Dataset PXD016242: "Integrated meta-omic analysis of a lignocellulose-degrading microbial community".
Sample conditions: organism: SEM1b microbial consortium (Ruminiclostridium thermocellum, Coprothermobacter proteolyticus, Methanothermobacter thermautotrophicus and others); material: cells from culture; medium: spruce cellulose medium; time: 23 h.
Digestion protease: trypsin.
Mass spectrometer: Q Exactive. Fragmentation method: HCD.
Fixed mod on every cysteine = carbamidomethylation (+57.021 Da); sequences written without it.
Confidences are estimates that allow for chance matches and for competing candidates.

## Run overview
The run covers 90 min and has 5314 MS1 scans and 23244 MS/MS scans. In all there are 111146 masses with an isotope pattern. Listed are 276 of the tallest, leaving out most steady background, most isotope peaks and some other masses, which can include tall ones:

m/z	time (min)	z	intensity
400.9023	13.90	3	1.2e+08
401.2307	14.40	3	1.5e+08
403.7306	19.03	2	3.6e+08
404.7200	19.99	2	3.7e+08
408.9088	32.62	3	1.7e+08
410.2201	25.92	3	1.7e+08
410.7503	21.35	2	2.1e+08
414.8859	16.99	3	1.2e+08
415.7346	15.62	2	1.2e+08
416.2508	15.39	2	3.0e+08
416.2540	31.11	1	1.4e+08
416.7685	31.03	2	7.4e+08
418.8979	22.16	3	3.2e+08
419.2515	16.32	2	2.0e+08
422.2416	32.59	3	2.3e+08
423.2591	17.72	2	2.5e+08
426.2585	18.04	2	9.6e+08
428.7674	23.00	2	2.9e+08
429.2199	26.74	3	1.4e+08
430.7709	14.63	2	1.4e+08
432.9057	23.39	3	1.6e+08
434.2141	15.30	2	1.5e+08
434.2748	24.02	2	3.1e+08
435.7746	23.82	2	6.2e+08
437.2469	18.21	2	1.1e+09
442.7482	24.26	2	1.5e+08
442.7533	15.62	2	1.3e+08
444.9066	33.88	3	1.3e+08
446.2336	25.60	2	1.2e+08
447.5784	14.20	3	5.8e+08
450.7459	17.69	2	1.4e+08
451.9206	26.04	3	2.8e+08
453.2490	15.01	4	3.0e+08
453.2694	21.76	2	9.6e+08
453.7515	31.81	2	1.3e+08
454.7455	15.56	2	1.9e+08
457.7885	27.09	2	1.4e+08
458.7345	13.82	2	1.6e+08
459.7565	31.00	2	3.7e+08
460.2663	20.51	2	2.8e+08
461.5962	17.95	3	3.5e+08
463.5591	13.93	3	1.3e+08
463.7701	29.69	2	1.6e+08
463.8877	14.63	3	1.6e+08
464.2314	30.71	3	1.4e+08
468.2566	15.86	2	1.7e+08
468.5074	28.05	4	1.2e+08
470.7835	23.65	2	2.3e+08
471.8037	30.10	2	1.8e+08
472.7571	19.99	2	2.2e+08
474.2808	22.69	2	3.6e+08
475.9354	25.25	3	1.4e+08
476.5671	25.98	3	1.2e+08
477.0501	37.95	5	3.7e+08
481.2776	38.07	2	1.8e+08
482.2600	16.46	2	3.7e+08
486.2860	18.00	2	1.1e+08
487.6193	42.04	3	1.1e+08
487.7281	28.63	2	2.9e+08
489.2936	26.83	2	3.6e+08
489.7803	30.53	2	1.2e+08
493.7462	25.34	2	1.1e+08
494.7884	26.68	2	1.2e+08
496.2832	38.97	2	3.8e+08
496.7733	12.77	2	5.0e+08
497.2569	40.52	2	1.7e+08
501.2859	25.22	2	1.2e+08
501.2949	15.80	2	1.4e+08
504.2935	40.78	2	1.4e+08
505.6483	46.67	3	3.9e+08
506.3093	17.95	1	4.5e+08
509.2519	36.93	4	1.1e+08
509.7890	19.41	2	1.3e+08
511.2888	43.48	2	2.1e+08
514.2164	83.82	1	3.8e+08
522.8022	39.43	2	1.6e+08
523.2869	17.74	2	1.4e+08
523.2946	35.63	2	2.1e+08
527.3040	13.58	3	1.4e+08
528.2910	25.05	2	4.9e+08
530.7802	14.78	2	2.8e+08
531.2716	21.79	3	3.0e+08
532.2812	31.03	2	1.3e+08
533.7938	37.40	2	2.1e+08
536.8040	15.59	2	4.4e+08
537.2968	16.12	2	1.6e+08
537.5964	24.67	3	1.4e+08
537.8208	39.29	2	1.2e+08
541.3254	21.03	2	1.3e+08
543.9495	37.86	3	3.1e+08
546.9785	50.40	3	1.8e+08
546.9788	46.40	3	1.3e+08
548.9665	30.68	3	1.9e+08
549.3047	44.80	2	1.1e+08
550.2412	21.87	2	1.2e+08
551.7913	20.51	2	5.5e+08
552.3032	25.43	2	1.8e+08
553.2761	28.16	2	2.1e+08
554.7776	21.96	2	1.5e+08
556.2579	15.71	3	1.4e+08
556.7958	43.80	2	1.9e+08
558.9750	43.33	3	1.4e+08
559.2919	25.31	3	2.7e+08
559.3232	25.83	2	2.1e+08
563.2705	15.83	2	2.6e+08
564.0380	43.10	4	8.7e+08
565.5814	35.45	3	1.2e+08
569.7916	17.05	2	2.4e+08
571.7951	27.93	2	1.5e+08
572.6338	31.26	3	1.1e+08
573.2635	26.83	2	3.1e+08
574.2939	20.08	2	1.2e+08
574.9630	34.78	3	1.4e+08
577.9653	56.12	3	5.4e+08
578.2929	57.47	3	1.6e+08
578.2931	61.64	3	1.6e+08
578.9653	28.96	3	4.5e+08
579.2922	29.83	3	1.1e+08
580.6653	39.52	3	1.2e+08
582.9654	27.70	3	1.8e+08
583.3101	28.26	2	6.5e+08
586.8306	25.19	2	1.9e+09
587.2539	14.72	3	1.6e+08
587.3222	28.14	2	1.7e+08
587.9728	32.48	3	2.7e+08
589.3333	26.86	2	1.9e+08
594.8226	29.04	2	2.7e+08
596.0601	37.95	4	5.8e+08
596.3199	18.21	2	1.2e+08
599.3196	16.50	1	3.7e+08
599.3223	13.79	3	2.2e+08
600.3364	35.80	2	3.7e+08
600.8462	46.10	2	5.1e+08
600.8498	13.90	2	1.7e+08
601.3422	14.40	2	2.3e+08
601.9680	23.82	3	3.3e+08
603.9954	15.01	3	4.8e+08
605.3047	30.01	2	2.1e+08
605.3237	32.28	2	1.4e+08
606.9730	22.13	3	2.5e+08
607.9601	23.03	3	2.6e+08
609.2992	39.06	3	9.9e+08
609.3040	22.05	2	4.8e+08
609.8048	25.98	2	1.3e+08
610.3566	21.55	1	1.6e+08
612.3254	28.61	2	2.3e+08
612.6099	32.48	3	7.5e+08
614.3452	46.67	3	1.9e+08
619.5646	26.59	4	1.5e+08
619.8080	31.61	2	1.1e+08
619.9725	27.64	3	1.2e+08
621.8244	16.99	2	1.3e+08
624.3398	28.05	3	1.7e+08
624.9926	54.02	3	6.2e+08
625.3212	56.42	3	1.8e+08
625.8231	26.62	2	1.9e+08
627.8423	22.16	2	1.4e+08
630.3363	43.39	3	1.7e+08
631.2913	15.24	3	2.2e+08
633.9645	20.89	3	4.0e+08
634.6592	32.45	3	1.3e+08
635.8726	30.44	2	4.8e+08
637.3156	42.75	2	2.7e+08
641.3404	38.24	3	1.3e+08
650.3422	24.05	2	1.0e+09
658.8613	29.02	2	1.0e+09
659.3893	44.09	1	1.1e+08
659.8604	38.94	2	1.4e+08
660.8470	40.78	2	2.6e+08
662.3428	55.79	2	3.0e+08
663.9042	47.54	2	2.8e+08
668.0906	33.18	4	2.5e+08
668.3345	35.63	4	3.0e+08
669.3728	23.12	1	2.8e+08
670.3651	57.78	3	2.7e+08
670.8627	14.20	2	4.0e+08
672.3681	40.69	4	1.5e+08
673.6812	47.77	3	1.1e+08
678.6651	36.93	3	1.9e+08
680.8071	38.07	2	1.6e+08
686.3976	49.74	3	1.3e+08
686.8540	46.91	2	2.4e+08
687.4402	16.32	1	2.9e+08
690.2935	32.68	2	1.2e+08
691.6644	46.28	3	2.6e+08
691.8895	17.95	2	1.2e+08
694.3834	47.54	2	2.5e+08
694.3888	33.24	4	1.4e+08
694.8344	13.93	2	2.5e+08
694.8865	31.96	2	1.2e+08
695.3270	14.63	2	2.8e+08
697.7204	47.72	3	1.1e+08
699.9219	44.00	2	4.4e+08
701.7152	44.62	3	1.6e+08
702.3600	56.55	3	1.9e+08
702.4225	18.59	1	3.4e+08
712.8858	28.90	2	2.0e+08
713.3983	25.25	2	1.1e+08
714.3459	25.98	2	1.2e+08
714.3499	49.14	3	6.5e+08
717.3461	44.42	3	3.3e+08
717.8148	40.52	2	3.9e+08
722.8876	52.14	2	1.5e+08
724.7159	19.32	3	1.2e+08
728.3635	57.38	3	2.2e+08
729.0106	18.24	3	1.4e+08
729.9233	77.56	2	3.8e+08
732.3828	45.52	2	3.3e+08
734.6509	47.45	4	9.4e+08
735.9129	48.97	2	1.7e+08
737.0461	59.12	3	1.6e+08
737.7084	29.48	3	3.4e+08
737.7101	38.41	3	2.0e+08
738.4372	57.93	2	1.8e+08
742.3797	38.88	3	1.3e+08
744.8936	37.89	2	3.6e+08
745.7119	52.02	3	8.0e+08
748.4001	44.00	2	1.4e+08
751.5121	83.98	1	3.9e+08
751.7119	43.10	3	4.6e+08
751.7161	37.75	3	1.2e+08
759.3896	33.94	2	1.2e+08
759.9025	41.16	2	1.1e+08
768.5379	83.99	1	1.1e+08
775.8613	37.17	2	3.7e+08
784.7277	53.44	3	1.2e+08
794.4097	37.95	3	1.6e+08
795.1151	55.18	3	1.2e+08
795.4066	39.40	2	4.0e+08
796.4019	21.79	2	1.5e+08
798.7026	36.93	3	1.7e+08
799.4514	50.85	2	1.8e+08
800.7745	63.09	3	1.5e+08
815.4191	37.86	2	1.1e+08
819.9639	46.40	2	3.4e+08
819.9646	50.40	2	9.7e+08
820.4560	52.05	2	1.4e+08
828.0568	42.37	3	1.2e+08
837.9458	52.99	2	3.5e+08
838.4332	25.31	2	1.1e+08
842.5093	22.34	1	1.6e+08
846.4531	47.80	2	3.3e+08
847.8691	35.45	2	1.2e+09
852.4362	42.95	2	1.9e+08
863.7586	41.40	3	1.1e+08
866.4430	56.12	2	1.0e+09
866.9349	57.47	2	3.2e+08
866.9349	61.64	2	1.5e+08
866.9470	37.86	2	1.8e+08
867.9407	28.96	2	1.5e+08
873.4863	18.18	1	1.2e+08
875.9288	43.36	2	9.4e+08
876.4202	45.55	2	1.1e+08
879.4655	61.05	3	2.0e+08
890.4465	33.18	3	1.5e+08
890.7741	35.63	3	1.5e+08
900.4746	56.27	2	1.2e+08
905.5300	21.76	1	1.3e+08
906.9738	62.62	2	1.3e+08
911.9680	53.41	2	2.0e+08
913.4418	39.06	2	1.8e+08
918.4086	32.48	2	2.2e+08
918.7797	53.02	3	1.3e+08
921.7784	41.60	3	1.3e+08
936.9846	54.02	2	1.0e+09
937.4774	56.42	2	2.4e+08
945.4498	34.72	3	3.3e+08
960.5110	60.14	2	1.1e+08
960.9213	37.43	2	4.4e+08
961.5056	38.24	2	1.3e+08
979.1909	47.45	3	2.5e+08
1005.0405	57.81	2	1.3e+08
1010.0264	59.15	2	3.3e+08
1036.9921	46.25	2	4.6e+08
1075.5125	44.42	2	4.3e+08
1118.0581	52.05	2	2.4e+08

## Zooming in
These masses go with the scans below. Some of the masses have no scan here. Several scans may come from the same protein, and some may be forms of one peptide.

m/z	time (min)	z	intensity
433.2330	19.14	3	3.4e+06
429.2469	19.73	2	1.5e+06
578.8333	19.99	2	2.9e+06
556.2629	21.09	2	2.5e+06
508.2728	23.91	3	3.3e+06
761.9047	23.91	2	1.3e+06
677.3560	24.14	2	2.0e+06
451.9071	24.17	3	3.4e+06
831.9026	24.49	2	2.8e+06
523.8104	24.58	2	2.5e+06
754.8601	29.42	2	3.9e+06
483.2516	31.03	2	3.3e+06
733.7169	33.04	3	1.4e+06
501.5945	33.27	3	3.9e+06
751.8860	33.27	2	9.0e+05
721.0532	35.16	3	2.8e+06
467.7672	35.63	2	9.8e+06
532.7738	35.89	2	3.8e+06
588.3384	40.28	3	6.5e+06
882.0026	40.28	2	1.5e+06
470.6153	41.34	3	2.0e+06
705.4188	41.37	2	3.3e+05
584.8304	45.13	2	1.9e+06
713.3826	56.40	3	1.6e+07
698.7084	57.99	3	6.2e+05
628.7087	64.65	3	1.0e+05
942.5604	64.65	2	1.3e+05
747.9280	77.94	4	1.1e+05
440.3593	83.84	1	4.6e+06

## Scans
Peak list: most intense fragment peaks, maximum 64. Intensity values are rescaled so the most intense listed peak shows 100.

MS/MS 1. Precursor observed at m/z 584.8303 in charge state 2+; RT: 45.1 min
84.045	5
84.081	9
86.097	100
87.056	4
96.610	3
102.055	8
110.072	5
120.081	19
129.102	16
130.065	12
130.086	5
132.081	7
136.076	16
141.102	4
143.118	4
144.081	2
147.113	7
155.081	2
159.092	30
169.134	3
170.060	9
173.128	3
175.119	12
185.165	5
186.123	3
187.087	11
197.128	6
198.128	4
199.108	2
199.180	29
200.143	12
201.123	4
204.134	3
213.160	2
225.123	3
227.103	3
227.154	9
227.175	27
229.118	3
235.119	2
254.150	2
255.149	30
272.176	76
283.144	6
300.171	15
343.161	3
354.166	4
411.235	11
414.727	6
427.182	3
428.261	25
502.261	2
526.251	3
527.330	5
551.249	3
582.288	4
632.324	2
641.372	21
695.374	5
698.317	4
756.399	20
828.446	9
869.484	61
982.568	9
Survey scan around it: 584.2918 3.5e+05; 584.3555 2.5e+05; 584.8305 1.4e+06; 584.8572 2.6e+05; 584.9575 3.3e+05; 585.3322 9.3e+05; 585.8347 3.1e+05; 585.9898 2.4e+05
Proposed sequence: WILDNVPGVR (very strong)
Fragment assignments:
immonium L/I 86.10
immonium N 87.06
int(PG) 155.08
immonium W 159.09
int(VP-CO) 169.13
y1 175.12
int(VP) 197.13
int(IL-CO) 199.18
int(LD-CO) 201.12
int(IL) 227.18
int(LD) 229.12
int(VPG) 254.15
a2 272.18
b2 300.17
int(LDN) 343.16
y4-NH3 411.24
y4 428.26
y5 527.33
y6 641.37
y7 756.40
y8 869.48
y9 982.57

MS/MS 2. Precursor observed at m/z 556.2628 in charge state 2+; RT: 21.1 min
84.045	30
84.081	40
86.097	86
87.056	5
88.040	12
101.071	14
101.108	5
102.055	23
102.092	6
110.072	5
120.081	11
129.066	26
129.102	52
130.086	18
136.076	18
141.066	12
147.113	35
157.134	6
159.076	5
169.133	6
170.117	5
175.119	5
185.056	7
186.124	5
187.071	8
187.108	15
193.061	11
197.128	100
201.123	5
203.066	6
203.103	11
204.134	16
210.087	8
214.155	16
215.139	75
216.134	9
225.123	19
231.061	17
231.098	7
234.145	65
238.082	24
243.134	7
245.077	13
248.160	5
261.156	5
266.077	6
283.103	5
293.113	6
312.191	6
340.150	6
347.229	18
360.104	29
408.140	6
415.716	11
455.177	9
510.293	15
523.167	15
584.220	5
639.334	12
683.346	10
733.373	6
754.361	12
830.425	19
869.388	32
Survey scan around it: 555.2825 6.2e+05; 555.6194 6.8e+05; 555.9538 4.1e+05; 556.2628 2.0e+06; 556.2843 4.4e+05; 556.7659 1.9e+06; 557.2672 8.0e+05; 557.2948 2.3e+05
Proposed sequence: EIDDEYISK (very strong)
Fragment assignments:
immonium E-H2O 84.05
immonium K-NH3 84.08
immonium L/I 86.10
immonium D 88.04
immonium K 101.11
a1 102.06
y1-H2O 129.10
y1-NH3 130.09
immonium Y 136.08
y1 147.11
int(IS) 201.12
int(DD-CO) 203.07
a2 215.14
y2-H2O 216.13
b2-H2O 225.12
int(DD) 231.06
y2 234.15
b2 243.13
int(DE) 245.08
int(EY) 293.11
b3-H2O 340.15
y3 347.23
int(DDE) 360.10
int(DEY) 408.14
b4-H2O 455.18
y4 510.29
int(DDEY) 523.17
b5-H2O 584.22
y5 639.33
y6 754.36
y7 869.39

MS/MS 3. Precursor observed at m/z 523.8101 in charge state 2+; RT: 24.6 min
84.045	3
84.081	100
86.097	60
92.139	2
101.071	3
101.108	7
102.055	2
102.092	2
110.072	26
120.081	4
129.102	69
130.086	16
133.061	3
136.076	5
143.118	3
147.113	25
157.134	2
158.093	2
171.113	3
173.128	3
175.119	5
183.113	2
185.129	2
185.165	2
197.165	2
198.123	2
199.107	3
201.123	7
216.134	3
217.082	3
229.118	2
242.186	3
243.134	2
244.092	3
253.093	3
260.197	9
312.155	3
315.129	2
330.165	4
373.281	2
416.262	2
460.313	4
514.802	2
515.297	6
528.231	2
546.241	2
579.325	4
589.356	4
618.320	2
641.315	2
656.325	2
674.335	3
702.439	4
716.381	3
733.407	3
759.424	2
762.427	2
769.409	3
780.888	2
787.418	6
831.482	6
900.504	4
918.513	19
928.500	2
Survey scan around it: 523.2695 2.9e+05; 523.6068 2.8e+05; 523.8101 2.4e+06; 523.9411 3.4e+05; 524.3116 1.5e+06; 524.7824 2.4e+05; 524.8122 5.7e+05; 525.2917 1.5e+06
Proposed sequence: KSEIESLLK (very strong)
Fragment assignments:
immonium E-H2O 84.05
immonium K-NH3 84.08
immonium L/I 86.10
a1 101.11
immonium E 102.06
y1-H2O 129.10
y1-NH3 130.09
y1 147.11
b2-H2O 198.12
b2-NH3 199.11
b2 216.13
y2-H2O 242.19
y2 260.20
int(SEI-H2O) 312.16
int(SEI) 330.17
y3 373.28
y4 460.31
precursor-H2O(2+) 514.80
precursor-NH3(2+) 515.30
y5 589.36
b6-H2O 656.33
b6 674.34
y6 702.44
a7 759.42
b7-H2O 769.41
b7 787.42
y7 831.48
b8 900.50
y8 918.51

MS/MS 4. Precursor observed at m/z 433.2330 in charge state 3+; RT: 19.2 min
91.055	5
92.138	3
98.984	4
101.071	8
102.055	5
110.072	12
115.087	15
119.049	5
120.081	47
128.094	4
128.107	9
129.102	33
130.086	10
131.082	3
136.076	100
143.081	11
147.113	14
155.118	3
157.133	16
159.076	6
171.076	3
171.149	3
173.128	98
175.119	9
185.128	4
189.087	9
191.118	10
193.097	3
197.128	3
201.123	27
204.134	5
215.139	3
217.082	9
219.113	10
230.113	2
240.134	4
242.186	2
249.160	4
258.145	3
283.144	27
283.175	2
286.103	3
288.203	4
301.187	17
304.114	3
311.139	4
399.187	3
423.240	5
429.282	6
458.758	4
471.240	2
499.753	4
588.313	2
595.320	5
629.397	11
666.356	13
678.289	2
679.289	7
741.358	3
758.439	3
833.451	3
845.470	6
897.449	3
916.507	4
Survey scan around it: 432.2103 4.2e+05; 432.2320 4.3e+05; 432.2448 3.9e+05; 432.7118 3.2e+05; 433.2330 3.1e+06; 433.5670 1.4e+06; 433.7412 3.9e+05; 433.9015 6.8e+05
Proposed sequence: no reliable match

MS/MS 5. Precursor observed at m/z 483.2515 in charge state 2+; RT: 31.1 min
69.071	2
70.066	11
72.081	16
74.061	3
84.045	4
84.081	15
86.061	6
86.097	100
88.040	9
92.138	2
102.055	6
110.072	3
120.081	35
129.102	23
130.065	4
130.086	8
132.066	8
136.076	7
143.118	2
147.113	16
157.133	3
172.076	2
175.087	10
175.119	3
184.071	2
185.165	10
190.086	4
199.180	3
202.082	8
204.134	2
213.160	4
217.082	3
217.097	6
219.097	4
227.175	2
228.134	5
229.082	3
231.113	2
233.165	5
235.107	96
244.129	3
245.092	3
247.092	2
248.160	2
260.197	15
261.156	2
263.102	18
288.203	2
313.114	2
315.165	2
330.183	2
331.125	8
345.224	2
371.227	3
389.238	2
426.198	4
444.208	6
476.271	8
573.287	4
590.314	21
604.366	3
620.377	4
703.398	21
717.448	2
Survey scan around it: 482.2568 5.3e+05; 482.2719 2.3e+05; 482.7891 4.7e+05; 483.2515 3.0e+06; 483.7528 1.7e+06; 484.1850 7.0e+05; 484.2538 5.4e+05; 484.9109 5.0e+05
Proposed sequence: DFINSELK (very strong)
Fragment assignments:
immonium E-H2O 84.05
immonium K-NH3 84.08
immonium L/I 86.10
a1 88.04
immonium E 102.06
immonium F 120.08
y1-H2O 129.10
y1-NH3 130.09
y1 147.11
int(NS-H2O) 184.07
int(NS) 202.08
int(SE) 217.08
int(IN) 228.13
a2 235.11
b2-H2O 245.09
y2 260.20
b2 263.10
int(NSE-H2O) 313.11
int(INS) 315.17
int(NSE) 331.13
y3-H2O 371.23
y3 389.24
int(INSE) 444.21
y4 476.27
y5-NH3 573.29
y5 590.31
y6 703.40

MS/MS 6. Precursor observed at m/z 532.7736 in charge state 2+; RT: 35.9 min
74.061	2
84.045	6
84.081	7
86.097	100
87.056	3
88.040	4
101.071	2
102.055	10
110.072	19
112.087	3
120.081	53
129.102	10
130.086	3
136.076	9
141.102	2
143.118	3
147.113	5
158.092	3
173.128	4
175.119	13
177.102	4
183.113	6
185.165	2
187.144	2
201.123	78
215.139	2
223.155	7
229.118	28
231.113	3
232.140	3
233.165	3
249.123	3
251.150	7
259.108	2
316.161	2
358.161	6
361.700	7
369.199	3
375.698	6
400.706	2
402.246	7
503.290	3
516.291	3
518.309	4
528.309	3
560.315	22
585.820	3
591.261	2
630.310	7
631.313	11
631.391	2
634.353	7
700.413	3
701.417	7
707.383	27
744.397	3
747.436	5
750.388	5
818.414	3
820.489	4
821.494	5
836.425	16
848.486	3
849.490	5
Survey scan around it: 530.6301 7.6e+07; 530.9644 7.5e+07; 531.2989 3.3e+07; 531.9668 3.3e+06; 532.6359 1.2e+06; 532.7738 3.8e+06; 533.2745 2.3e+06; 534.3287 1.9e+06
Proposed sequence: DLEFGTGGLR (very strong)
Fragment assignments:
immonium T 74.06
immonium E-H2O 84.05
immonium L/I 86.10
a1 88.04
immonium E 102.06
immonium R-NH3 112.09
immonium F 120.08
y1-NH3 158.09
y1 175.12
a2 201.12
b2 229.12
b3 358.16
y4 402.25
y5 503.29
y6 560.32
y7 707.38
y8-H2O 818.41
y8 836.43

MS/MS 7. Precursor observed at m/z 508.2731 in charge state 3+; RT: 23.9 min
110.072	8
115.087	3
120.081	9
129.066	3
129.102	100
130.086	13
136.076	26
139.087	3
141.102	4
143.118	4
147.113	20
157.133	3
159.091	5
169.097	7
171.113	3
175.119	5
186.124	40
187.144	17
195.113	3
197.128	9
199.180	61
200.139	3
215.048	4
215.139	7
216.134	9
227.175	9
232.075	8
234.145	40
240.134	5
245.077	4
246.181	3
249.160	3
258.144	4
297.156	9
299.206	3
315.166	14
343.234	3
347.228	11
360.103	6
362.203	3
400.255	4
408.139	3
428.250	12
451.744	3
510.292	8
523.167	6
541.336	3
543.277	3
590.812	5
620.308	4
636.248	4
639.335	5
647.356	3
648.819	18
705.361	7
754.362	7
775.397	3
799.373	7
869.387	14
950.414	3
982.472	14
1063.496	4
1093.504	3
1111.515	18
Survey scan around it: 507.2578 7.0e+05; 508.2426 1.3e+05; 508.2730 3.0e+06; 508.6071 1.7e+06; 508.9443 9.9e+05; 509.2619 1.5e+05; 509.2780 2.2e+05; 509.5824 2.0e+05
Compared with scan 2, this peptide measures about 411.29 Da heavier. Shared peaks include scan 2's y1, y2, y3, y4, y5, y6 and y7.
Proposed sequence: IIGKEIDDEYISK (very strong)
Fragment assignments:
y1-H2O 129.10
y1-NH3 130.09
immonium Y 136.08
int(IG-CO) 143.12
y1 147.11
int(IG) 171.11
int(GK) 186.12
a2 199.18
y2-H2O 216.13
b2 227.18
y2 234.15
int(KE-H2O) 240.13
int(DE) 245.08
int(KE) 258.14
int(GKE-H2O) 297.16
int(IGK) 299.21
int(GKE) 315.17
y3 347.23
int(DDE) 360.10
int(DEY) 408.14
int(IGKE) 428.25
y4 510.29
int(DDEY) 523.17
b5 541.34
y10(2+) 620.31
y5 639.34
y11(2+) 648.82
y12(2+) 705.36
y6 754.36
y7 869.39
y8 982.47
y9-H2O 1093.50
y9 1111.52

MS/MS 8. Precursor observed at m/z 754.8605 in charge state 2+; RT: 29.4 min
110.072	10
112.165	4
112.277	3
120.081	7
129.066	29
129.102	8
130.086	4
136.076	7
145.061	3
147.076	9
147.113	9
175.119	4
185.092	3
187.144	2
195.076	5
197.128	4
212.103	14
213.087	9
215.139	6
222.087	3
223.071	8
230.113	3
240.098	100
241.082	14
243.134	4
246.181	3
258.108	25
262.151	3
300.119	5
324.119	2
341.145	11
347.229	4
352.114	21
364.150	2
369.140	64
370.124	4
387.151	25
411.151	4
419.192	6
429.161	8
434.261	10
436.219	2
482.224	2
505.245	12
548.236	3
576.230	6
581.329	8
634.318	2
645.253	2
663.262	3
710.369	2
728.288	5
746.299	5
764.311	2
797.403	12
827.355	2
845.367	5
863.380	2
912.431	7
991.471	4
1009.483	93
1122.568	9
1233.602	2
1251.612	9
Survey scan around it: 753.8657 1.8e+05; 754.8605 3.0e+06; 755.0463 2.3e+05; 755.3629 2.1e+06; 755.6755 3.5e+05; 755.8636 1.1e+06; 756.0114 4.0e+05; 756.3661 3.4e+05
Proposed sequence: EQELPDSEFSTVK (very strong)
Fragment assignments:
immonium F 120.08
y1-H2O 129.10
y1-NH3 130.09
y1 147.11
int(PD-CO) 185.09
int(PD) 213.09
int(EL-CO) 215.14
a2 230.11
b2-H2O 240.10
b2-NH3 241.08
int(EL) 243.13
y2 246.18
b2 258.11
int(PDS) 300.12
y3 347.23
int(SEF) 364.15
b3-H2O 369.14
b3-NH3 370.12
b3 387.15
int(PDSE) 429.16
y4 434.26
b4-H2O 482.22
y9(2+) 505.25
int(PDSEF) 576.23
y5 581.33
int(PDSEFS) 663.26
y6 710.37
y7 797.40
y8 912.43
y9-H2O 991.47
y9 1009.48
y10 1122.57
y11-H2O 1233.60
y11 1251.61

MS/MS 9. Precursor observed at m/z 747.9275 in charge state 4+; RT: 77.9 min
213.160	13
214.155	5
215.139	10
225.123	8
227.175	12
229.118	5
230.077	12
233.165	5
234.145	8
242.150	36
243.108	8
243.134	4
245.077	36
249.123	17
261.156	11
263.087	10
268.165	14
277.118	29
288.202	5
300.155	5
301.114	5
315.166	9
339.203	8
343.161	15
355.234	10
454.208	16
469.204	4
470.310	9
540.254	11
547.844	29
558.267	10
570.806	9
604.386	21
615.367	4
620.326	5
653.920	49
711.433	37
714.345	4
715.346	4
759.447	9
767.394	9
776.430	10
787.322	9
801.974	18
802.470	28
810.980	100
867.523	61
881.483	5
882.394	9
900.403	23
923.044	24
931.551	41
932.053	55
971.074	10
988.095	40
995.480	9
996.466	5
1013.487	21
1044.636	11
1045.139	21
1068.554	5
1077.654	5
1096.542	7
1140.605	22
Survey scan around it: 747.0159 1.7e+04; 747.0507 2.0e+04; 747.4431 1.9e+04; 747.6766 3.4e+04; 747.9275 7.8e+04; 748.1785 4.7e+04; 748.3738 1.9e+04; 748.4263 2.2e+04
Proposed sequence: ADGGASVDNLLLQIQADVLGLAVQRPVVR at M+1 (strong)
Fragment assignments:
int(VL) 213.16
int(LQ-CO) 214.16
int(LL) 227.18
int(DN) 230.08
int(LQ) 242.15
b4 301.11
int(GASV) 315.17
int(DNL) 343.16
int(LLQ) 355.23
y4 470.31
y10(2+) 547.84
y11(2+) 604.39
y12(2+) 653.92
y13(2+) 711.43
b9 787.32
y15-H2O(2+) 801.97
y15-NH3(2+) 802.47
y15(2+) 810.98
y16(2+) 867.52
b10-H2O 882.39
b10 900.40
y17-NH3(2+) 923.04
y17(2+) 931.55
y17(2+) iso1 932.05
y18(2+) 988.10
b11-H2O 995.48
b11-NH3 996.47
b11 1013.49
y19(2+) 1044.64
y19(2+) iso1 1045.14
y10-NH3 1077.65

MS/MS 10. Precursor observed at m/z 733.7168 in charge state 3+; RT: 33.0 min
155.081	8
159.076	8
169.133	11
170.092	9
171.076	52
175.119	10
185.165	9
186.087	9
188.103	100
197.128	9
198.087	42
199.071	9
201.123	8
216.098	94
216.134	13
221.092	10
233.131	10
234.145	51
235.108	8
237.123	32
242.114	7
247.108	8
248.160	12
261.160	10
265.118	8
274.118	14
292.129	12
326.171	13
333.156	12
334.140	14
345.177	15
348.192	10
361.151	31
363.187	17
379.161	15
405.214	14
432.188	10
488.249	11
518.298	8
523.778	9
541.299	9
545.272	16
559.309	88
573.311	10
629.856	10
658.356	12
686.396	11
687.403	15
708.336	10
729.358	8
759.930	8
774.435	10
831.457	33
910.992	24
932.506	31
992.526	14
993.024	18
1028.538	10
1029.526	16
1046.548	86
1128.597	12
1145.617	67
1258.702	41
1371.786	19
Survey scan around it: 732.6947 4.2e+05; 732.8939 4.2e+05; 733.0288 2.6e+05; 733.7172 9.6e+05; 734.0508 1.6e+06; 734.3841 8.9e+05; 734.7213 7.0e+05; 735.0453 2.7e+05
Proposed sequence: NTYGTGSFLLVNTGSKPVESK (very strong)
Fragment assignments:
int(GT) 159.08
int(PV-CO) 169.13
a2 188.10
int(PV) 197.13
b2-H2O 198.09
b2-NH3 199.07
b2 216.10
y2-H2O 216.13
int(YG) 221.09
y2 234.15
int(SF) 235.11
int(TY-CO) 237.12
int(TY-H2O) 247.11
int(FL) 261.16
int(TY) 265.12
int(GSF-H2O) 274.12
int(GSF) 292.13
int(PVE) 326.17
y3-H2O 345.18
int(SFL) 348.19
b3-H2O 361.15
y3 363.19
b3 379.16
int(GSFL) 405.21
y10(2+) 523.78
y5-H2O 541.30
y5 559.31
y11(2+) 573.31
y12(2+) 629.86
y13(2+) 686.40
y6 687.40
y14(2+) 759.93
y7 774.44
y8 831.46
y18(2+) 910.99
y9 932.51
y19(2+) 992.53
y19(2+) iso1 993.02
y10-H2O 1028.54
y10-NH3 1029.53
y10 1046.55
y11-NH3 1128.60
y11 1145.62
y12 1258.70
y13 1371.79

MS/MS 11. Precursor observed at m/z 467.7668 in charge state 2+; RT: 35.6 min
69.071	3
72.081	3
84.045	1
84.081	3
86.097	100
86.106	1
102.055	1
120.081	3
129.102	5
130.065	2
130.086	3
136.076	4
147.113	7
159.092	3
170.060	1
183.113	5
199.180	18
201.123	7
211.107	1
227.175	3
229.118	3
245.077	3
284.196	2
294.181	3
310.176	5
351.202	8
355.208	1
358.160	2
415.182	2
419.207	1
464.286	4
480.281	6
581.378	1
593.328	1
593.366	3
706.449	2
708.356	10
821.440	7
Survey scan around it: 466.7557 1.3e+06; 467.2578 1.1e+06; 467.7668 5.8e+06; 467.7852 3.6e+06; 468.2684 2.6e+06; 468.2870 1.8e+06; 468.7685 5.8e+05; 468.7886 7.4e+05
Proposed sequence: ILDEIGFK (very strong)
Fragment assignments:
immonium E-H2O 84.05
immonium K-NH3 84.08
immonium L/I 86.10
immonium E 102.06
immonium F 120.08
y1-H2O 129.10
y1-NH3 130.09
y1 147.11
a2 199.18
int(LD-CO) 201.12
b2 227.18
int(LD) 229.12
int(DE) 245.08
y2 294.18
y3 351.20
int(LDE) 358.16
int(DEIG) 415.18
y4 464.29
y5 593.33
y6 708.36
y7 821.44

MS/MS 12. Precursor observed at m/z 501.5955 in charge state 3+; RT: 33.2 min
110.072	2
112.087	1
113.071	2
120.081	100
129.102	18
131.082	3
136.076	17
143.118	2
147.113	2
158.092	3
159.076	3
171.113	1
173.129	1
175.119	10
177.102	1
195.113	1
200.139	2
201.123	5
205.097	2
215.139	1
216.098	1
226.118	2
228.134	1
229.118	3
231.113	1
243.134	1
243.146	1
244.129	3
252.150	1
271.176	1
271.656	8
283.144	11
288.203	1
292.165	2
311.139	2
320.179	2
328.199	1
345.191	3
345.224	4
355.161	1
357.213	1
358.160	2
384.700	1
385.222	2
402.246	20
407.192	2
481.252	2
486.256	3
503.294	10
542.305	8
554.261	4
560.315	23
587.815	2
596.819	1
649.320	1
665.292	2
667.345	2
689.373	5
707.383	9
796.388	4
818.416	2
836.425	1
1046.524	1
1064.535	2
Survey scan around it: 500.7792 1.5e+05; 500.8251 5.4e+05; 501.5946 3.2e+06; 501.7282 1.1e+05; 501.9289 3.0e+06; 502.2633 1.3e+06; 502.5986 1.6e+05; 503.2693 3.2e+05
Against scan 6, this peptide measures about 438.23 Da heavier. The peaks in common include that scan's y1, y4, y5, y6, y7 and y8. Moved by the same mass: that scan's b2 to 667.35 (b5 here), b3 to 796.39 (b6 here).
Proposed sequence: FYKDLEFGTGGLR (very strong)
Fragment assignments:
immonium R-NH3 112.09
immonium F 120.08
int(GT-CO) 131.08
immonium Y 136.08
int(GL-CO) 143.12
y1-NH3 158.09
int(GT) 159.08
int(GL) 171.11
y1 175.12
int(FG-CO) 177.10
int(DL-CO) 201.12
int(FG) 205.10
int(LE-CO) 215.14
int(GTG) 216.10
int(GGL) 228.13
int(DL) 229.12
int(LE) 243.13
y5-H2O(2+) 243.15
int(KD) 244.13
y5(2+) 252.15
y2-NH3 271.18
y6-H2O(2+) 271.66
a2 283.14
y2 288.20
int(YK) 292.17
b2 311.14
y3-NH3 328.20
y7-H2O(2+) 345.19
y3 345.22
int(KDL) 357.21
int(DLE) 358.16
y4-NH3 385.22
y4 402.25
int(YKD) 407.19
int(KDLE) 486.26
y5 503.29
y6-H2O 542.31
b4 554.26
y6 560.32
y11-H2O(2+) 587.82
y11(2+) 596.82
b5 667.35
y7-H2O 689.37
y7 707.38
b6 796.39
y8-H2O 818.42
y8 836.43
y10-H2O 1046.52
y10 1064.54

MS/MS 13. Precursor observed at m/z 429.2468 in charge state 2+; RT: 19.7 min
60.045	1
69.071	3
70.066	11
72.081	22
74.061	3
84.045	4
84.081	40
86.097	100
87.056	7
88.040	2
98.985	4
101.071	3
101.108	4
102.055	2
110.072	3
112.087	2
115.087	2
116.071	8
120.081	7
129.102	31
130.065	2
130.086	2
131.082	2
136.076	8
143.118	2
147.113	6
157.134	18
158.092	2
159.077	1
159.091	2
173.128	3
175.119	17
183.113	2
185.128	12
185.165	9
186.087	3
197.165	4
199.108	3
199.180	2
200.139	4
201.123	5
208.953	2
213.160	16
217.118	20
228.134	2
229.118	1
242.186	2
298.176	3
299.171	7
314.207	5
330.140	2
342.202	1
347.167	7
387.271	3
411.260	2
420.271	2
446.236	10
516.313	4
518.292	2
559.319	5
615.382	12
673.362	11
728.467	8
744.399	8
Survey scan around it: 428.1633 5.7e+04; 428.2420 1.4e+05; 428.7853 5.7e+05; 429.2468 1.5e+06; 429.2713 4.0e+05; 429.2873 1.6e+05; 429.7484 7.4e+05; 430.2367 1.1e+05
Proposed sequence: IANLVGDR (very strong)
Fragment assignments:
immonium V 72.08
immonium L/I 86.10
immonium N 87.06
immonium D 88.04
immonium R-NH3 112.09
a2 157.13
y1-NH3 158.09
y1 175.12
b2 185.13
int(LV-CO) 185.17
int(AN) 186.09
int(NL-CO) 200.14
int(LV) 213.16
int(NL) 228.13
b3 299.17
y3-NH3 330.14
y3 347.17
y4 446.24
y5 559.32
y6 673.36
y7 744.40

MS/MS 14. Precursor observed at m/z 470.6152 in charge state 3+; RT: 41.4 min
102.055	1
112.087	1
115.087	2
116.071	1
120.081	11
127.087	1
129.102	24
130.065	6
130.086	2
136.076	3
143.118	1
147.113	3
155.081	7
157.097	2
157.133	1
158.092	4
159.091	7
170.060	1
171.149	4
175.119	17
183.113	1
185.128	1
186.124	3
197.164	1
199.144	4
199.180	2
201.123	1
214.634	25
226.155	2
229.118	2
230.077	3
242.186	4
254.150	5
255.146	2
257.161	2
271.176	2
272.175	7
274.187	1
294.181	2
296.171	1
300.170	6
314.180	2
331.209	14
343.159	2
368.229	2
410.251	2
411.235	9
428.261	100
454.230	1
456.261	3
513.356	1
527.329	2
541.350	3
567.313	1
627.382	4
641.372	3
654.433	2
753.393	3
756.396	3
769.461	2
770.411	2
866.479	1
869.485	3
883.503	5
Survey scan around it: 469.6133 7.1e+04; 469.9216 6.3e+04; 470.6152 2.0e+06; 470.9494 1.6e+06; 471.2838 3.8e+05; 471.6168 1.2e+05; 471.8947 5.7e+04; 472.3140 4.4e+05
Against scan 1, this peptide measures about 241.18 Da heavier. Recurring here: scan 1's y1, y5, y6, y7 and y8. Moved by the same mass: scan 1's b2 to 541.35 (b4 here).
Proposed sequence: IKWILDNVPGVR (very strong)
Fragment assignments:
immonium R-NH3 112.09
int(PG-CO) 127.09
int(GV-CO) 129.10
int(PG) 155.08
int(GV) 157.10
y1-NH3 158.09
immonium W 159.09
y1 175.12
int(LD-CO) 201.12
b3(2+) 214.63
int(LD) 229.12
int(DN) 230.08
b2 242.19
int(VPG) 254.15
y2-NH3 257.16
b4(2+) 271.18
int(WI-CO) 272.18
y2 274.19
int(WI) 300.17
y3-NH3 314.18
y3 331.21
int(LDN) 343.16
b3-H2O 410.25
b3-NH3 411.24
b3 428.26
a4 513.36
y5 527.33
b4 541.35
y6 641.37
b5 654.43
y7 756.40
b6 769.46
b7-NH3 866.48
y8 869.49
b7 883.50

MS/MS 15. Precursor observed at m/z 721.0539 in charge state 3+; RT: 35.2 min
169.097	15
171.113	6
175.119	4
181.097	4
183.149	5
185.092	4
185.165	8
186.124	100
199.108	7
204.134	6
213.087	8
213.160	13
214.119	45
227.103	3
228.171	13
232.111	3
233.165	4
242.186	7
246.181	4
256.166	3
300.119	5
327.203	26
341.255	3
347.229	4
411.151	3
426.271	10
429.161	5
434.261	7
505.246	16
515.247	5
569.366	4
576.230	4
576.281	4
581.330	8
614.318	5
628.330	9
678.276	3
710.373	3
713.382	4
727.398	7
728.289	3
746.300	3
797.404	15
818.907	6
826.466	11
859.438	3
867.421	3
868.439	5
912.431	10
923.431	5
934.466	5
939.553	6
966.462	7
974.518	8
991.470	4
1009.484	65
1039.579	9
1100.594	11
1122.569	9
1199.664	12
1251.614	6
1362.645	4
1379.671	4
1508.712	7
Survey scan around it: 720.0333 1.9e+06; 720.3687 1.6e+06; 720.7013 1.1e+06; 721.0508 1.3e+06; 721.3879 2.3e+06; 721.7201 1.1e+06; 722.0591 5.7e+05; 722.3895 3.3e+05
Against scan 8, the neutral mass is about 652.43 Da heavier. Recurring here: scan 8's y5, y6, y7, y8, y9, y9(2+), y10 and y11. Shifted by that mass: that scan's b3 to 1039.58 (b9 here).
Proposed sequence: NVLVVKEQELPDSEFSTVK (very strong)
Fragment assignments:
int(PD-CO) 185.09
int(VL-CO) 185.17
a2 186.12
int(PD) 213.09
int(VL) 213.16
b2 214.12
y2-H2O 228.17
y2 246.18
int(PDS) 300.12
b3 327.20
y3 347.23
b4 426.27
int(PDSE) 429.16
y4 434.26
y9(2+) 505.25
int(KEQE) 515.25
int(PDSEF) 576.23
y5 581.33
y6 710.37
y7 797.40
y14(2+) 818.91
y15-H2O(2+) 859.44
y15(2+) 868.44
y8 912.43
y17(2+) 974.52
y9-H2O 991.47
y9 1009.48
b9 1039.58
y10 1122.57
y11 1251.61
y12-NH3 1362.65
y12 1379.67
y13 1508.71

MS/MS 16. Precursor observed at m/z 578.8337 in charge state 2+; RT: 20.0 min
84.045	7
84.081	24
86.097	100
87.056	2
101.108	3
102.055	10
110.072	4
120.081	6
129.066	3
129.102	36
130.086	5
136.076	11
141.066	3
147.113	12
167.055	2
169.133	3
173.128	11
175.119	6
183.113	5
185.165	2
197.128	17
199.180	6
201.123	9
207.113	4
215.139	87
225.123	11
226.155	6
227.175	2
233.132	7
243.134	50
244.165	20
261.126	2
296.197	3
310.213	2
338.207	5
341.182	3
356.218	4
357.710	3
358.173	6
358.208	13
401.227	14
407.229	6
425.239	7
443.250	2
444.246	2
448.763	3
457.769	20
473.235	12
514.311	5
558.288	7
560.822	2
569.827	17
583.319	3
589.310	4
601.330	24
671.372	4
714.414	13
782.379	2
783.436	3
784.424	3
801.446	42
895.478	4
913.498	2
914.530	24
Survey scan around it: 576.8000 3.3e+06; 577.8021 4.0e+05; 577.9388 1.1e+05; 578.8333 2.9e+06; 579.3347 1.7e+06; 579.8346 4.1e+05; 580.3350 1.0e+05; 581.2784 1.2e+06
Proposed sequence: ELLSIKDNPK (very strong)
Fragment assignments:
immonium E-H2O 84.05
immonium K-NH3 84.08
immonium L/I 86.10
immonium N 87.06
immonium K 101.11
a1 102.06
y1-H2O 129.10
y1-NH3 130.09
y1 147.11
int(LS-CO) 173.13
int(LS-H2O) 183.11
int(LL-CO) 199.18
int(LS) 201.12
a2 215.14
b2-H2O 225.12
y2-H2O 226.16
int(LL) 227.18
b2 243.13
y2 244.17
b3-H2O 338.21
y3-NH3 341.18
b3 356.22
y6(2+) 357.71
int(KDN) 358.17
y3 358.21
y7(2+) 401.23
b4-H2O 425.24
b4 443.25
int(SIKD) 444.25
y8-H2O(2+) 448.76
y8(2+) 457.77
y4 473.24
y9(2+) 514.31
precursor-H2O(2+) 569.83
y5-H2O 583.32
y5 601.33
y6 714.41
y7-H2O 783.44
y7-NH3 784.42
y7 801.45
b8 913.50
y8 914.53

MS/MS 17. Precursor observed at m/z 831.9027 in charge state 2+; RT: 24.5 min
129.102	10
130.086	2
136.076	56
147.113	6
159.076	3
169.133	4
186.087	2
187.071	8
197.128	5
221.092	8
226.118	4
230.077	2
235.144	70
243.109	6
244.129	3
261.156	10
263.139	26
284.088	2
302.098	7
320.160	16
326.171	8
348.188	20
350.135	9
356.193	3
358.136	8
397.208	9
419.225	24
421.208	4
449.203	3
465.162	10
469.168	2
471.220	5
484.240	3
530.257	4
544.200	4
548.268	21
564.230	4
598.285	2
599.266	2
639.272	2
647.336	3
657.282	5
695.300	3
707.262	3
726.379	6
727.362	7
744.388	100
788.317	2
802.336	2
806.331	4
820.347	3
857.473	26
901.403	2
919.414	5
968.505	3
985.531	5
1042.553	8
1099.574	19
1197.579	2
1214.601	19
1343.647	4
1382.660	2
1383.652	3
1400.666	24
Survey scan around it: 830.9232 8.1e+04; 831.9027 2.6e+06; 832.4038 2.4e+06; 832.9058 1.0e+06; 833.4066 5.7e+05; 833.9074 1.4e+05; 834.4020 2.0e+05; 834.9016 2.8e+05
Proposed sequence: VYGEDGGQLPVEASNK (very strong)
Fragment assignments:
y1-H2O 129.10
y1-NH3 130.09
immonium Y 136.08
y1 147.11
int(AS) 159.08
int(PV-CO) 169.13
int(GQ) 186.09
int(GE) 187.07
int(PV) 197.13
int(YG) 221.09
int(DGG) 230.08
a2 235.14
int(GGQ) 243.11
y2-NH3 244.13
y2 261.16
b2 263.14
int(GED-H2O) 284.09
int(GED) 302.10
b3 320.16
int(PVE) 326.17
y3 348.19
int(YGE) 350.14
int(GGQL) 356.19
int(DGGQ) 358.14
int(PVEA) 397.21
y4 419.23
a4 421.21
b4 449.20
int(YGED) 465.16
int(PVEAS) 484.24
y5-H2O 530.26
y5 548.27
b5 564.23
int(PVEASN) 598.29
y6 647.34
y7-H2O 726.38
y7-NH3 727.36
y7 744.39
b8-H2O 788.32
b8 806.33
y8 857.47
b9-H2O 901.40
b9 919.41
y9-NH3 968.51
y9 985.53
y10 1042.55
y11 1099.57
y12-NH3 1197.58
y12 1214.60
y13 1343.65
y14-H2O 1382.66
y14-H2O iso1 1383.65
y14 1400.67

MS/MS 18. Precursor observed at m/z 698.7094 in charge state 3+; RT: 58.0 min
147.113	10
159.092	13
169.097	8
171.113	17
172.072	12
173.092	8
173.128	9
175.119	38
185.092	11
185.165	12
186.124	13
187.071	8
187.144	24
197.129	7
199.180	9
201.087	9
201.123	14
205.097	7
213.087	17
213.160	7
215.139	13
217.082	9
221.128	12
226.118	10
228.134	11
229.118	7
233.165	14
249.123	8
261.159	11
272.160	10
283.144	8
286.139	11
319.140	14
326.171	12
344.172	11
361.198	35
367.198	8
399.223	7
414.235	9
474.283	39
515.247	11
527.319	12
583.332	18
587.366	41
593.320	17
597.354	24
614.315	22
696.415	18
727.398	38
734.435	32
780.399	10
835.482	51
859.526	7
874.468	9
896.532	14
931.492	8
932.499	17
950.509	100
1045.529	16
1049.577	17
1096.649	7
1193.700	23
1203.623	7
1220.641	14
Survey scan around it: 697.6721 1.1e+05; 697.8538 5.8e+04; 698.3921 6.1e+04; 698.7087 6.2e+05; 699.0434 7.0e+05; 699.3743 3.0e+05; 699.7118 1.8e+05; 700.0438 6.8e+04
Proposed sequence: AEKGEVLFGNVDTFLIWR (very strong)
Fragment assignments:
immonium W 159.09
int(GN) 172.07
a2 173.09
y1 175.12
b4-NH3(2+) 185.09
int(VL-CO) 185.17
int(KG) 186.12
int(GE) 187.07
b2 201.09
int(EV-CO) 201.12
int(FG) 205.10
int(VL) 213.16
int(DT) 217.08
int(EV) 229.12
int(LF-CO) 233.17
b5-H2O(2+) 249.12
int(LF) 261.16
int(GEV) 286.14
int(FGN) 319.14
y2-NH3 344.17
y2 361.20
int(GEVL) 399.22
int(KGEV) 414.24
y3 474.28
b5 515.25
y4 587.37
b6 614.32
b7 727.40
y5 734.44
y6 835.48
b8 874.47
b9 931.49
y7-H2O 932.50
y7 950.51
b10 1045.53
y8 1049.58
y10-NH3 1203.62
y10 1220.64

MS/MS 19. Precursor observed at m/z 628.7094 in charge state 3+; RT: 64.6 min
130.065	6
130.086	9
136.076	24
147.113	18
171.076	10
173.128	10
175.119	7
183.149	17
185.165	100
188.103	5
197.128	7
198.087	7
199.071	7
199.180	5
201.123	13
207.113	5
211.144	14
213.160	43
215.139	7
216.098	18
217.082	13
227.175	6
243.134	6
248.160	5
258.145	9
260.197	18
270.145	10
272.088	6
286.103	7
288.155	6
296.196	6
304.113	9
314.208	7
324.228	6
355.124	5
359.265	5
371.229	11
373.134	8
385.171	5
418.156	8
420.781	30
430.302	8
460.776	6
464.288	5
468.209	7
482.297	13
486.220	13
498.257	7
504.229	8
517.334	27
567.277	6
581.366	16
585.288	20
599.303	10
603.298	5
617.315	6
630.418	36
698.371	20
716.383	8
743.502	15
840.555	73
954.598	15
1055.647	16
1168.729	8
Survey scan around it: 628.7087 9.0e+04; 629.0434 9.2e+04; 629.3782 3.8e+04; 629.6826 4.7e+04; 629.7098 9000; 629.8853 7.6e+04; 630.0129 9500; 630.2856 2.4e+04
Proposed sequence: LVTDSSLLTNPLLSAVIK (very strong)
Fragment assignments:
y1-NH3 130.09
y1 147.11
int(VT-CO) 173.13
int(PL-CO) 183.15
a2 185.17
int(TN-CO) 188.10
int(LT-H2O) 197.13
int(TN-H2O) 198.09
int(TD-H2O) 199.07
int(LL-CO) 199.18
int(VT) 201.12
int(PL) 211.14
b2 213.16
int(LT) 215.14
int(TN) 216.10
int(TD) 217.08
int(LL) 227.18
int(SAV) 258.15
y2 260.20
int(SSL-H2O) 270.15
int(TDS-H2O) 286.10
int(SSL) 288.16
b3-H2O 296.20
int(TDS) 304.11
b3 314.21
int(PLL) 324.23
y3 359.27
int(LSAV) 371.23
y8(2+) 420.78
y4 430.30
int(PLLSA) 482.30
b5-H2O 498.26
y5 517.33
int(PLLSAV) 581.37
b6-H2O 585.29
b6 603.30
y6 630.42
b7-H2O 698.37
b7 716.38
y7 743.50
y8 840.56
y9 954.60
y10 1055.65
y11 1168.73

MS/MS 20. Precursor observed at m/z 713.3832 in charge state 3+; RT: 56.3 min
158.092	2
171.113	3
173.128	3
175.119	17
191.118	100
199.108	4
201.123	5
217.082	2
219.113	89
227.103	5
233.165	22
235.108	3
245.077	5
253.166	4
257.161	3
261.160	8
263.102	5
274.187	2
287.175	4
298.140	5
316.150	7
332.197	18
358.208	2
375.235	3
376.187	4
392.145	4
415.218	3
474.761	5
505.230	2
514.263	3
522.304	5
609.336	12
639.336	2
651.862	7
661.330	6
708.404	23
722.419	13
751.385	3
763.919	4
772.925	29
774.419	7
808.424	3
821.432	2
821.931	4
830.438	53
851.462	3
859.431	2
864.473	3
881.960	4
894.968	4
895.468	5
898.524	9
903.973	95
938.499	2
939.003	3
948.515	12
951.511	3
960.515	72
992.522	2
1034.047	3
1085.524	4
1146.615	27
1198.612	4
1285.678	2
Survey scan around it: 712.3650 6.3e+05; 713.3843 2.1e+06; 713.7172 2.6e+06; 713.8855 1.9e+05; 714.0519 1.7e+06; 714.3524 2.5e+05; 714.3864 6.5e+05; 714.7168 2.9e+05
Proposed sequence: AFLFDELRPTPELSFTVR (very strong)
Fragment assignments:
y1-NH3 158.09
int(PT-CO) 171.11
int(LS-CO) 173.13
y1 175.12
a2 191.12
int(PT) 199.11
int(LS) 201.12
int(DE-CO) 217.08
b2 219.11
int(PE) 227.10
int(FL-CO) 233.17
int(SF) 235.11
int(DE) 245.08
y2-NH3 257.16
int(FL) 261.16
int(FD) 263.10
y2 274.19
b3 332.20
y3-NH3 358.21
y3 375.24
int(LFD) 376.19
int(FDE) 392.15
y8(2+) 474.76
int(LFDE) 505.23
int(DELR) 514.26
y4 522.30
y5 609.34
y11(2+) 651.86
y12(2+) 708.40
y6 722.42
y13-H2O(2+) 763.92
y13(2+) 772.93
y14-H2O(2+) 821.43
y14-NH3(2+) 821.93
y14(2+) 830.44
y7 851.46
y15-H2O(2+) 894.97
y15-NH3(2+) 895.47
y15(2+) 903.97
y8 948.52
y16-H2O(2+) 951.51
y16(2+) 960.52
b8 992.52
y17(2+) 1034.05
y10 1146.62
y11-NH3 1285.68

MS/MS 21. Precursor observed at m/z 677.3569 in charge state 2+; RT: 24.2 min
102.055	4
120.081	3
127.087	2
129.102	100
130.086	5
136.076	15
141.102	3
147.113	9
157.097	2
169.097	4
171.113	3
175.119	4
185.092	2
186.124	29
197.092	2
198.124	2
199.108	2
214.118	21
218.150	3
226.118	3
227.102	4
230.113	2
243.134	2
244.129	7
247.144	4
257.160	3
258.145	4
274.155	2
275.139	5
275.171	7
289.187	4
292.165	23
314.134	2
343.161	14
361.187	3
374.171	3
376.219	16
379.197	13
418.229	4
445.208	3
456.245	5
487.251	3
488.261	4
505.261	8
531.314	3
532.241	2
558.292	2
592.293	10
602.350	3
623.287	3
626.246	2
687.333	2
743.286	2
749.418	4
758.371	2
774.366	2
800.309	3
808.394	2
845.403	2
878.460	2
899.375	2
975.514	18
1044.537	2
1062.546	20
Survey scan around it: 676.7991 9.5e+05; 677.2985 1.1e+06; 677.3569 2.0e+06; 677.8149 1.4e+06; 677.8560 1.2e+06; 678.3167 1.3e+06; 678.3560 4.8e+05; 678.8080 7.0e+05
Proposed sequence: YKSPEFALEAAK (very strong)
Fragment assignments:
immonium E 102.06
immonium F 120.08
y1-H2O 129.10
y1-NH3 130.09
immonium Y 136.08
y1 147.11
y2 218.15
b2-H2O 274.16
b2-NH3 275.14
y3 289.19
b2 292.17
int(SPE) 314.13
b3-H2O 361.19
int(PEF) 374.17
b3 379.20
y4 418.23
int(PEFA) 445.21
y9(2+) 488.26
y5 531.31
int(PEFAL) 558.29
y6 602.35
int(PEFALE) 687.33
y7 749.42
y8 878.46
y9 975.51
y10-H2O 1044.54
y10 1062.55

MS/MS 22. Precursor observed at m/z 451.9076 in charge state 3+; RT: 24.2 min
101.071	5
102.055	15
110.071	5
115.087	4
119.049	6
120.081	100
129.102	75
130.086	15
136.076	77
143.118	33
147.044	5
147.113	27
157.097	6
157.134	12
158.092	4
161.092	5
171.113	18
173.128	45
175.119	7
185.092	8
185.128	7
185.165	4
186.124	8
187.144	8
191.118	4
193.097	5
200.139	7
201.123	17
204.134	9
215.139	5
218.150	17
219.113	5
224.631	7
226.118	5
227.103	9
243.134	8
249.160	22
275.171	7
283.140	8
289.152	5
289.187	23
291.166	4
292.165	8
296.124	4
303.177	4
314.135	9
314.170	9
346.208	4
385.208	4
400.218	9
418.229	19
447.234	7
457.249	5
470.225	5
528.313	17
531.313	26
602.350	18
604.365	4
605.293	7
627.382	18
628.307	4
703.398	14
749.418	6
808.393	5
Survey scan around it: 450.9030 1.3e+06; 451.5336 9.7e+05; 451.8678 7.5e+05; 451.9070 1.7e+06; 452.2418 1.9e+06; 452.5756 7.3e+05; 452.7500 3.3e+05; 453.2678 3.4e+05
Same neutral mass as scan 21, in a different charge state and at about the same time. The peaks in common include that scan's b2, y1, y2, y3, y4, y5, y6 and y7.
Proposed sequence: YKSPEFALEAAK (very strong)
Fragment assignments:
immonium E 102.06
immonium F 120.08
y1-H2O 129.10
y1-NH3 130.09
immonium Y 136.08
y1 147.11
int(SP-CO) 157.10
int(AL-CO) 157.13
int(SP) 185.09
int(AL) 185.13
int(FA-CO) 191.12
y2-H2O 200.14
y2-NH3 201.12
int(LE-CO) 215.14
y2 218.15
int(FA) 219.11
int(PE) 227.10
int(LE) 243.13
y3 289.19
b2 292.17
int(SPE-H2O) 296.12
int(SPE) 314.14
int(ALE) 314.17
int(ALEA) 385.21
y4-H2O 400.22
y4 418.23
y5 531.31
y6 602.35
b5 605.29
y7 749.42

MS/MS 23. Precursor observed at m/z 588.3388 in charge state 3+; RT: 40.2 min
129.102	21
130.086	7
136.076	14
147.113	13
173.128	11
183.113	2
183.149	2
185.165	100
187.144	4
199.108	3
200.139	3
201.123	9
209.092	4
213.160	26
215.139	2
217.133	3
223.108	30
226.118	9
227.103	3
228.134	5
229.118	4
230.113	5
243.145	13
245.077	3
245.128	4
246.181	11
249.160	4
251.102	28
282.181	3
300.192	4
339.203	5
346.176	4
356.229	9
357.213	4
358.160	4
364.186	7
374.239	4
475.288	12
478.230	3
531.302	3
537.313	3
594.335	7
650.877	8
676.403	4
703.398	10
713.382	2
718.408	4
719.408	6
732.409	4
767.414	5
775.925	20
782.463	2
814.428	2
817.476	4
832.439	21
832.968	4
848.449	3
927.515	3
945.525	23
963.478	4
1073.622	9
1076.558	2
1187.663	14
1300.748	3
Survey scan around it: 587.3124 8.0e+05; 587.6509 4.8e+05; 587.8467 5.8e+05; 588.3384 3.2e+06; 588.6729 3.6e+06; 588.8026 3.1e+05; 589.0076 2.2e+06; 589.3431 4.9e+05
Proposed sequence: VISYINKIEDITQVK (very strong)
Fragment assignments:
y1-H2O 129.10
y1-NH3 130.09
immonium Y 136.08
y1 147.11
int(IS-CO) 173.13
int(IS-H2O) 183.11
a2 185.17
int(IT-CO) 187.14
int(IN-CO) 200.14
int(IS) 201.12
b2 213.16
int(IT) 215.14
int(SY-CO) 223.11
int(IN) 228.13
int(DI) 229.12
int(TQ) 230.11
int(NK) 243.15
int(ED) 245.08
y2 246.18
int(SY) 251.10
b3-H2O 282.18
b3 300.19
int(ISY-H2O) 346.18
y3-H2O 356.23
y3-NH3 357.21
int(IED) 358.16
int(ISY) 364.19
y3 374.24
y4 475.29
int(SYIN) 478.23
y9(2+) 537.31
y10(2+) 594.34
y11(2+) 650.88
y6 703.40
y12(2+) 732.41
y13-NH3(2+) 767.41
y13(2+) 775.93
y7-H2O 814.43
y7 832.44
y8-H2O 927.52
y8 945.53
y9 1073.62
y10 1187.66
y11 1300.75

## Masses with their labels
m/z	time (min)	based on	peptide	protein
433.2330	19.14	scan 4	unassigned	-
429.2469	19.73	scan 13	IANLVGDR	Lipopolysaccharide biosynthesis protein (A3DHX0)
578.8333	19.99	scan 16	ELLSIKDNPK	Phosphoglucomutase (A3DEW8)
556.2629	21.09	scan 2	EIDDEYISK	Phosphoglucomutase (A3DEW8)
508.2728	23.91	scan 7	IIGKEIDDEYISK	Phosphoglucomutase (A3DEW8)
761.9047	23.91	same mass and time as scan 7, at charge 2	IIGKEIDDEYISK	Phosphoglucomutase (A3DEW8)
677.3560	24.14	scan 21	YKSPEFALEAAK	Phosphoglucomutase (A3DEW8)
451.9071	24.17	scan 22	YKSPEFALEAAK	Phosphoglucomutase (A3DEW8)
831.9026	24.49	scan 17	VYGEDGGQLPVEASNK	Phosphoglucomutase (A3DEW8)
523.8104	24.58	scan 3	KSEIESLLK	PpiC-type peptidyl-prolyl cis-trans isomerase (A3DCW2)
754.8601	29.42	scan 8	EQELPDSEFSTVK	Phosphoglucomutase (A3DEW8)
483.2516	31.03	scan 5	DFINSELK	PpiC-type peptidyl-prolyl cis-trans isomerase (A3DCW2)
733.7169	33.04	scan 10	NTYGTGSFLLVNTGSKPVESK	glpK
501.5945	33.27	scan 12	FYKDLEFGTGGLR	Phosphoglucomutase (A3DEW8)
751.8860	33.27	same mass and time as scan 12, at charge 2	FYKDLEFGTGGLR	Phosphoglucomutase (A3DEW8)
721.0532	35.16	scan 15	NVLVVKEQELPDSEFSTVK	Phosphoglucomutase (A3DEW8)
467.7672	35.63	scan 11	ILDEIGFK	Phosphoglucomutase (A3DEW8)
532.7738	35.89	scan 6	DLEFGTGGLR	Phosphoglucomutase (A3DEW8)
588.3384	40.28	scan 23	VISYINKIEDITQVK	Phosphoglucomutase (A3DEW8)
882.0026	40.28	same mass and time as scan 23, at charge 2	VISYINKIEDITQVK	Phosphoglucomutase (A3DEW8)
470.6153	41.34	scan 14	IKWILDNVPGVR	glpK
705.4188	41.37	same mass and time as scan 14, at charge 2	IKWILDNVPGVR	glpK
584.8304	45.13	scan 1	WILDNVPGVR	glpK
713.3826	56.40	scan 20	AFLFDELRPTPELSFTVR	Phosphoglucomutase (A3DEW8)
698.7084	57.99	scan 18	AEKGEVLFGNVDTFLIWR	glpK
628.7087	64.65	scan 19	LVTDSSLLTNPLLSAVIK	Lipopolysaccharide biosynthesis protein (A3DHX0)
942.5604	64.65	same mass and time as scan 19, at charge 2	LVTDSSLLTNPLLSAVIK	Lipopolysaccharide biosynthesis protein (A3DHX0)
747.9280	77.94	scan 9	ADGGASVDNLLLQIQADVLGLAVQRPVVR at M+1	glpK
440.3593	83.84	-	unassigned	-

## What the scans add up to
- Scans 1, 9, 10, 14 and 18: 5 peptides of Glycerol kinase (glpK, B5Y790, Coprothermobacter proteolyticus). These scans cover residues 142-153, 156-173, 263-283 and 408-436 of its 498 residues.
- Scans 2, 6, 7, 8, 11, 12, 15, 16, 17, 20, 21, 22 and 23: 12 peptides of Phosphoglucomutase (Cthe_1265, A3DEW8, Acetivibrio thermocellus). These scans cover residues 23-32, 38-50, 94-105, 114-131, 155-185, 200-212 and 248-274 of its 578 residues.
- Scans 3 and 5: 2 peptides of PpiC-type peptidyl-prolyl cis-trans isomerase (Cthe_0555, A3DCW2, Acetivibrio thermocellus). These scans cover residues 169-176 and 377-385 of its 413 residues.
- Scans 13 and 19: 2 peptides of Lipopolysaccharide biosynthesis protein (Cthe_2347, A3DHX0, Acetivibrio thermocellus). These scans cover residues 148-155 and 252-269 of its 426 residues.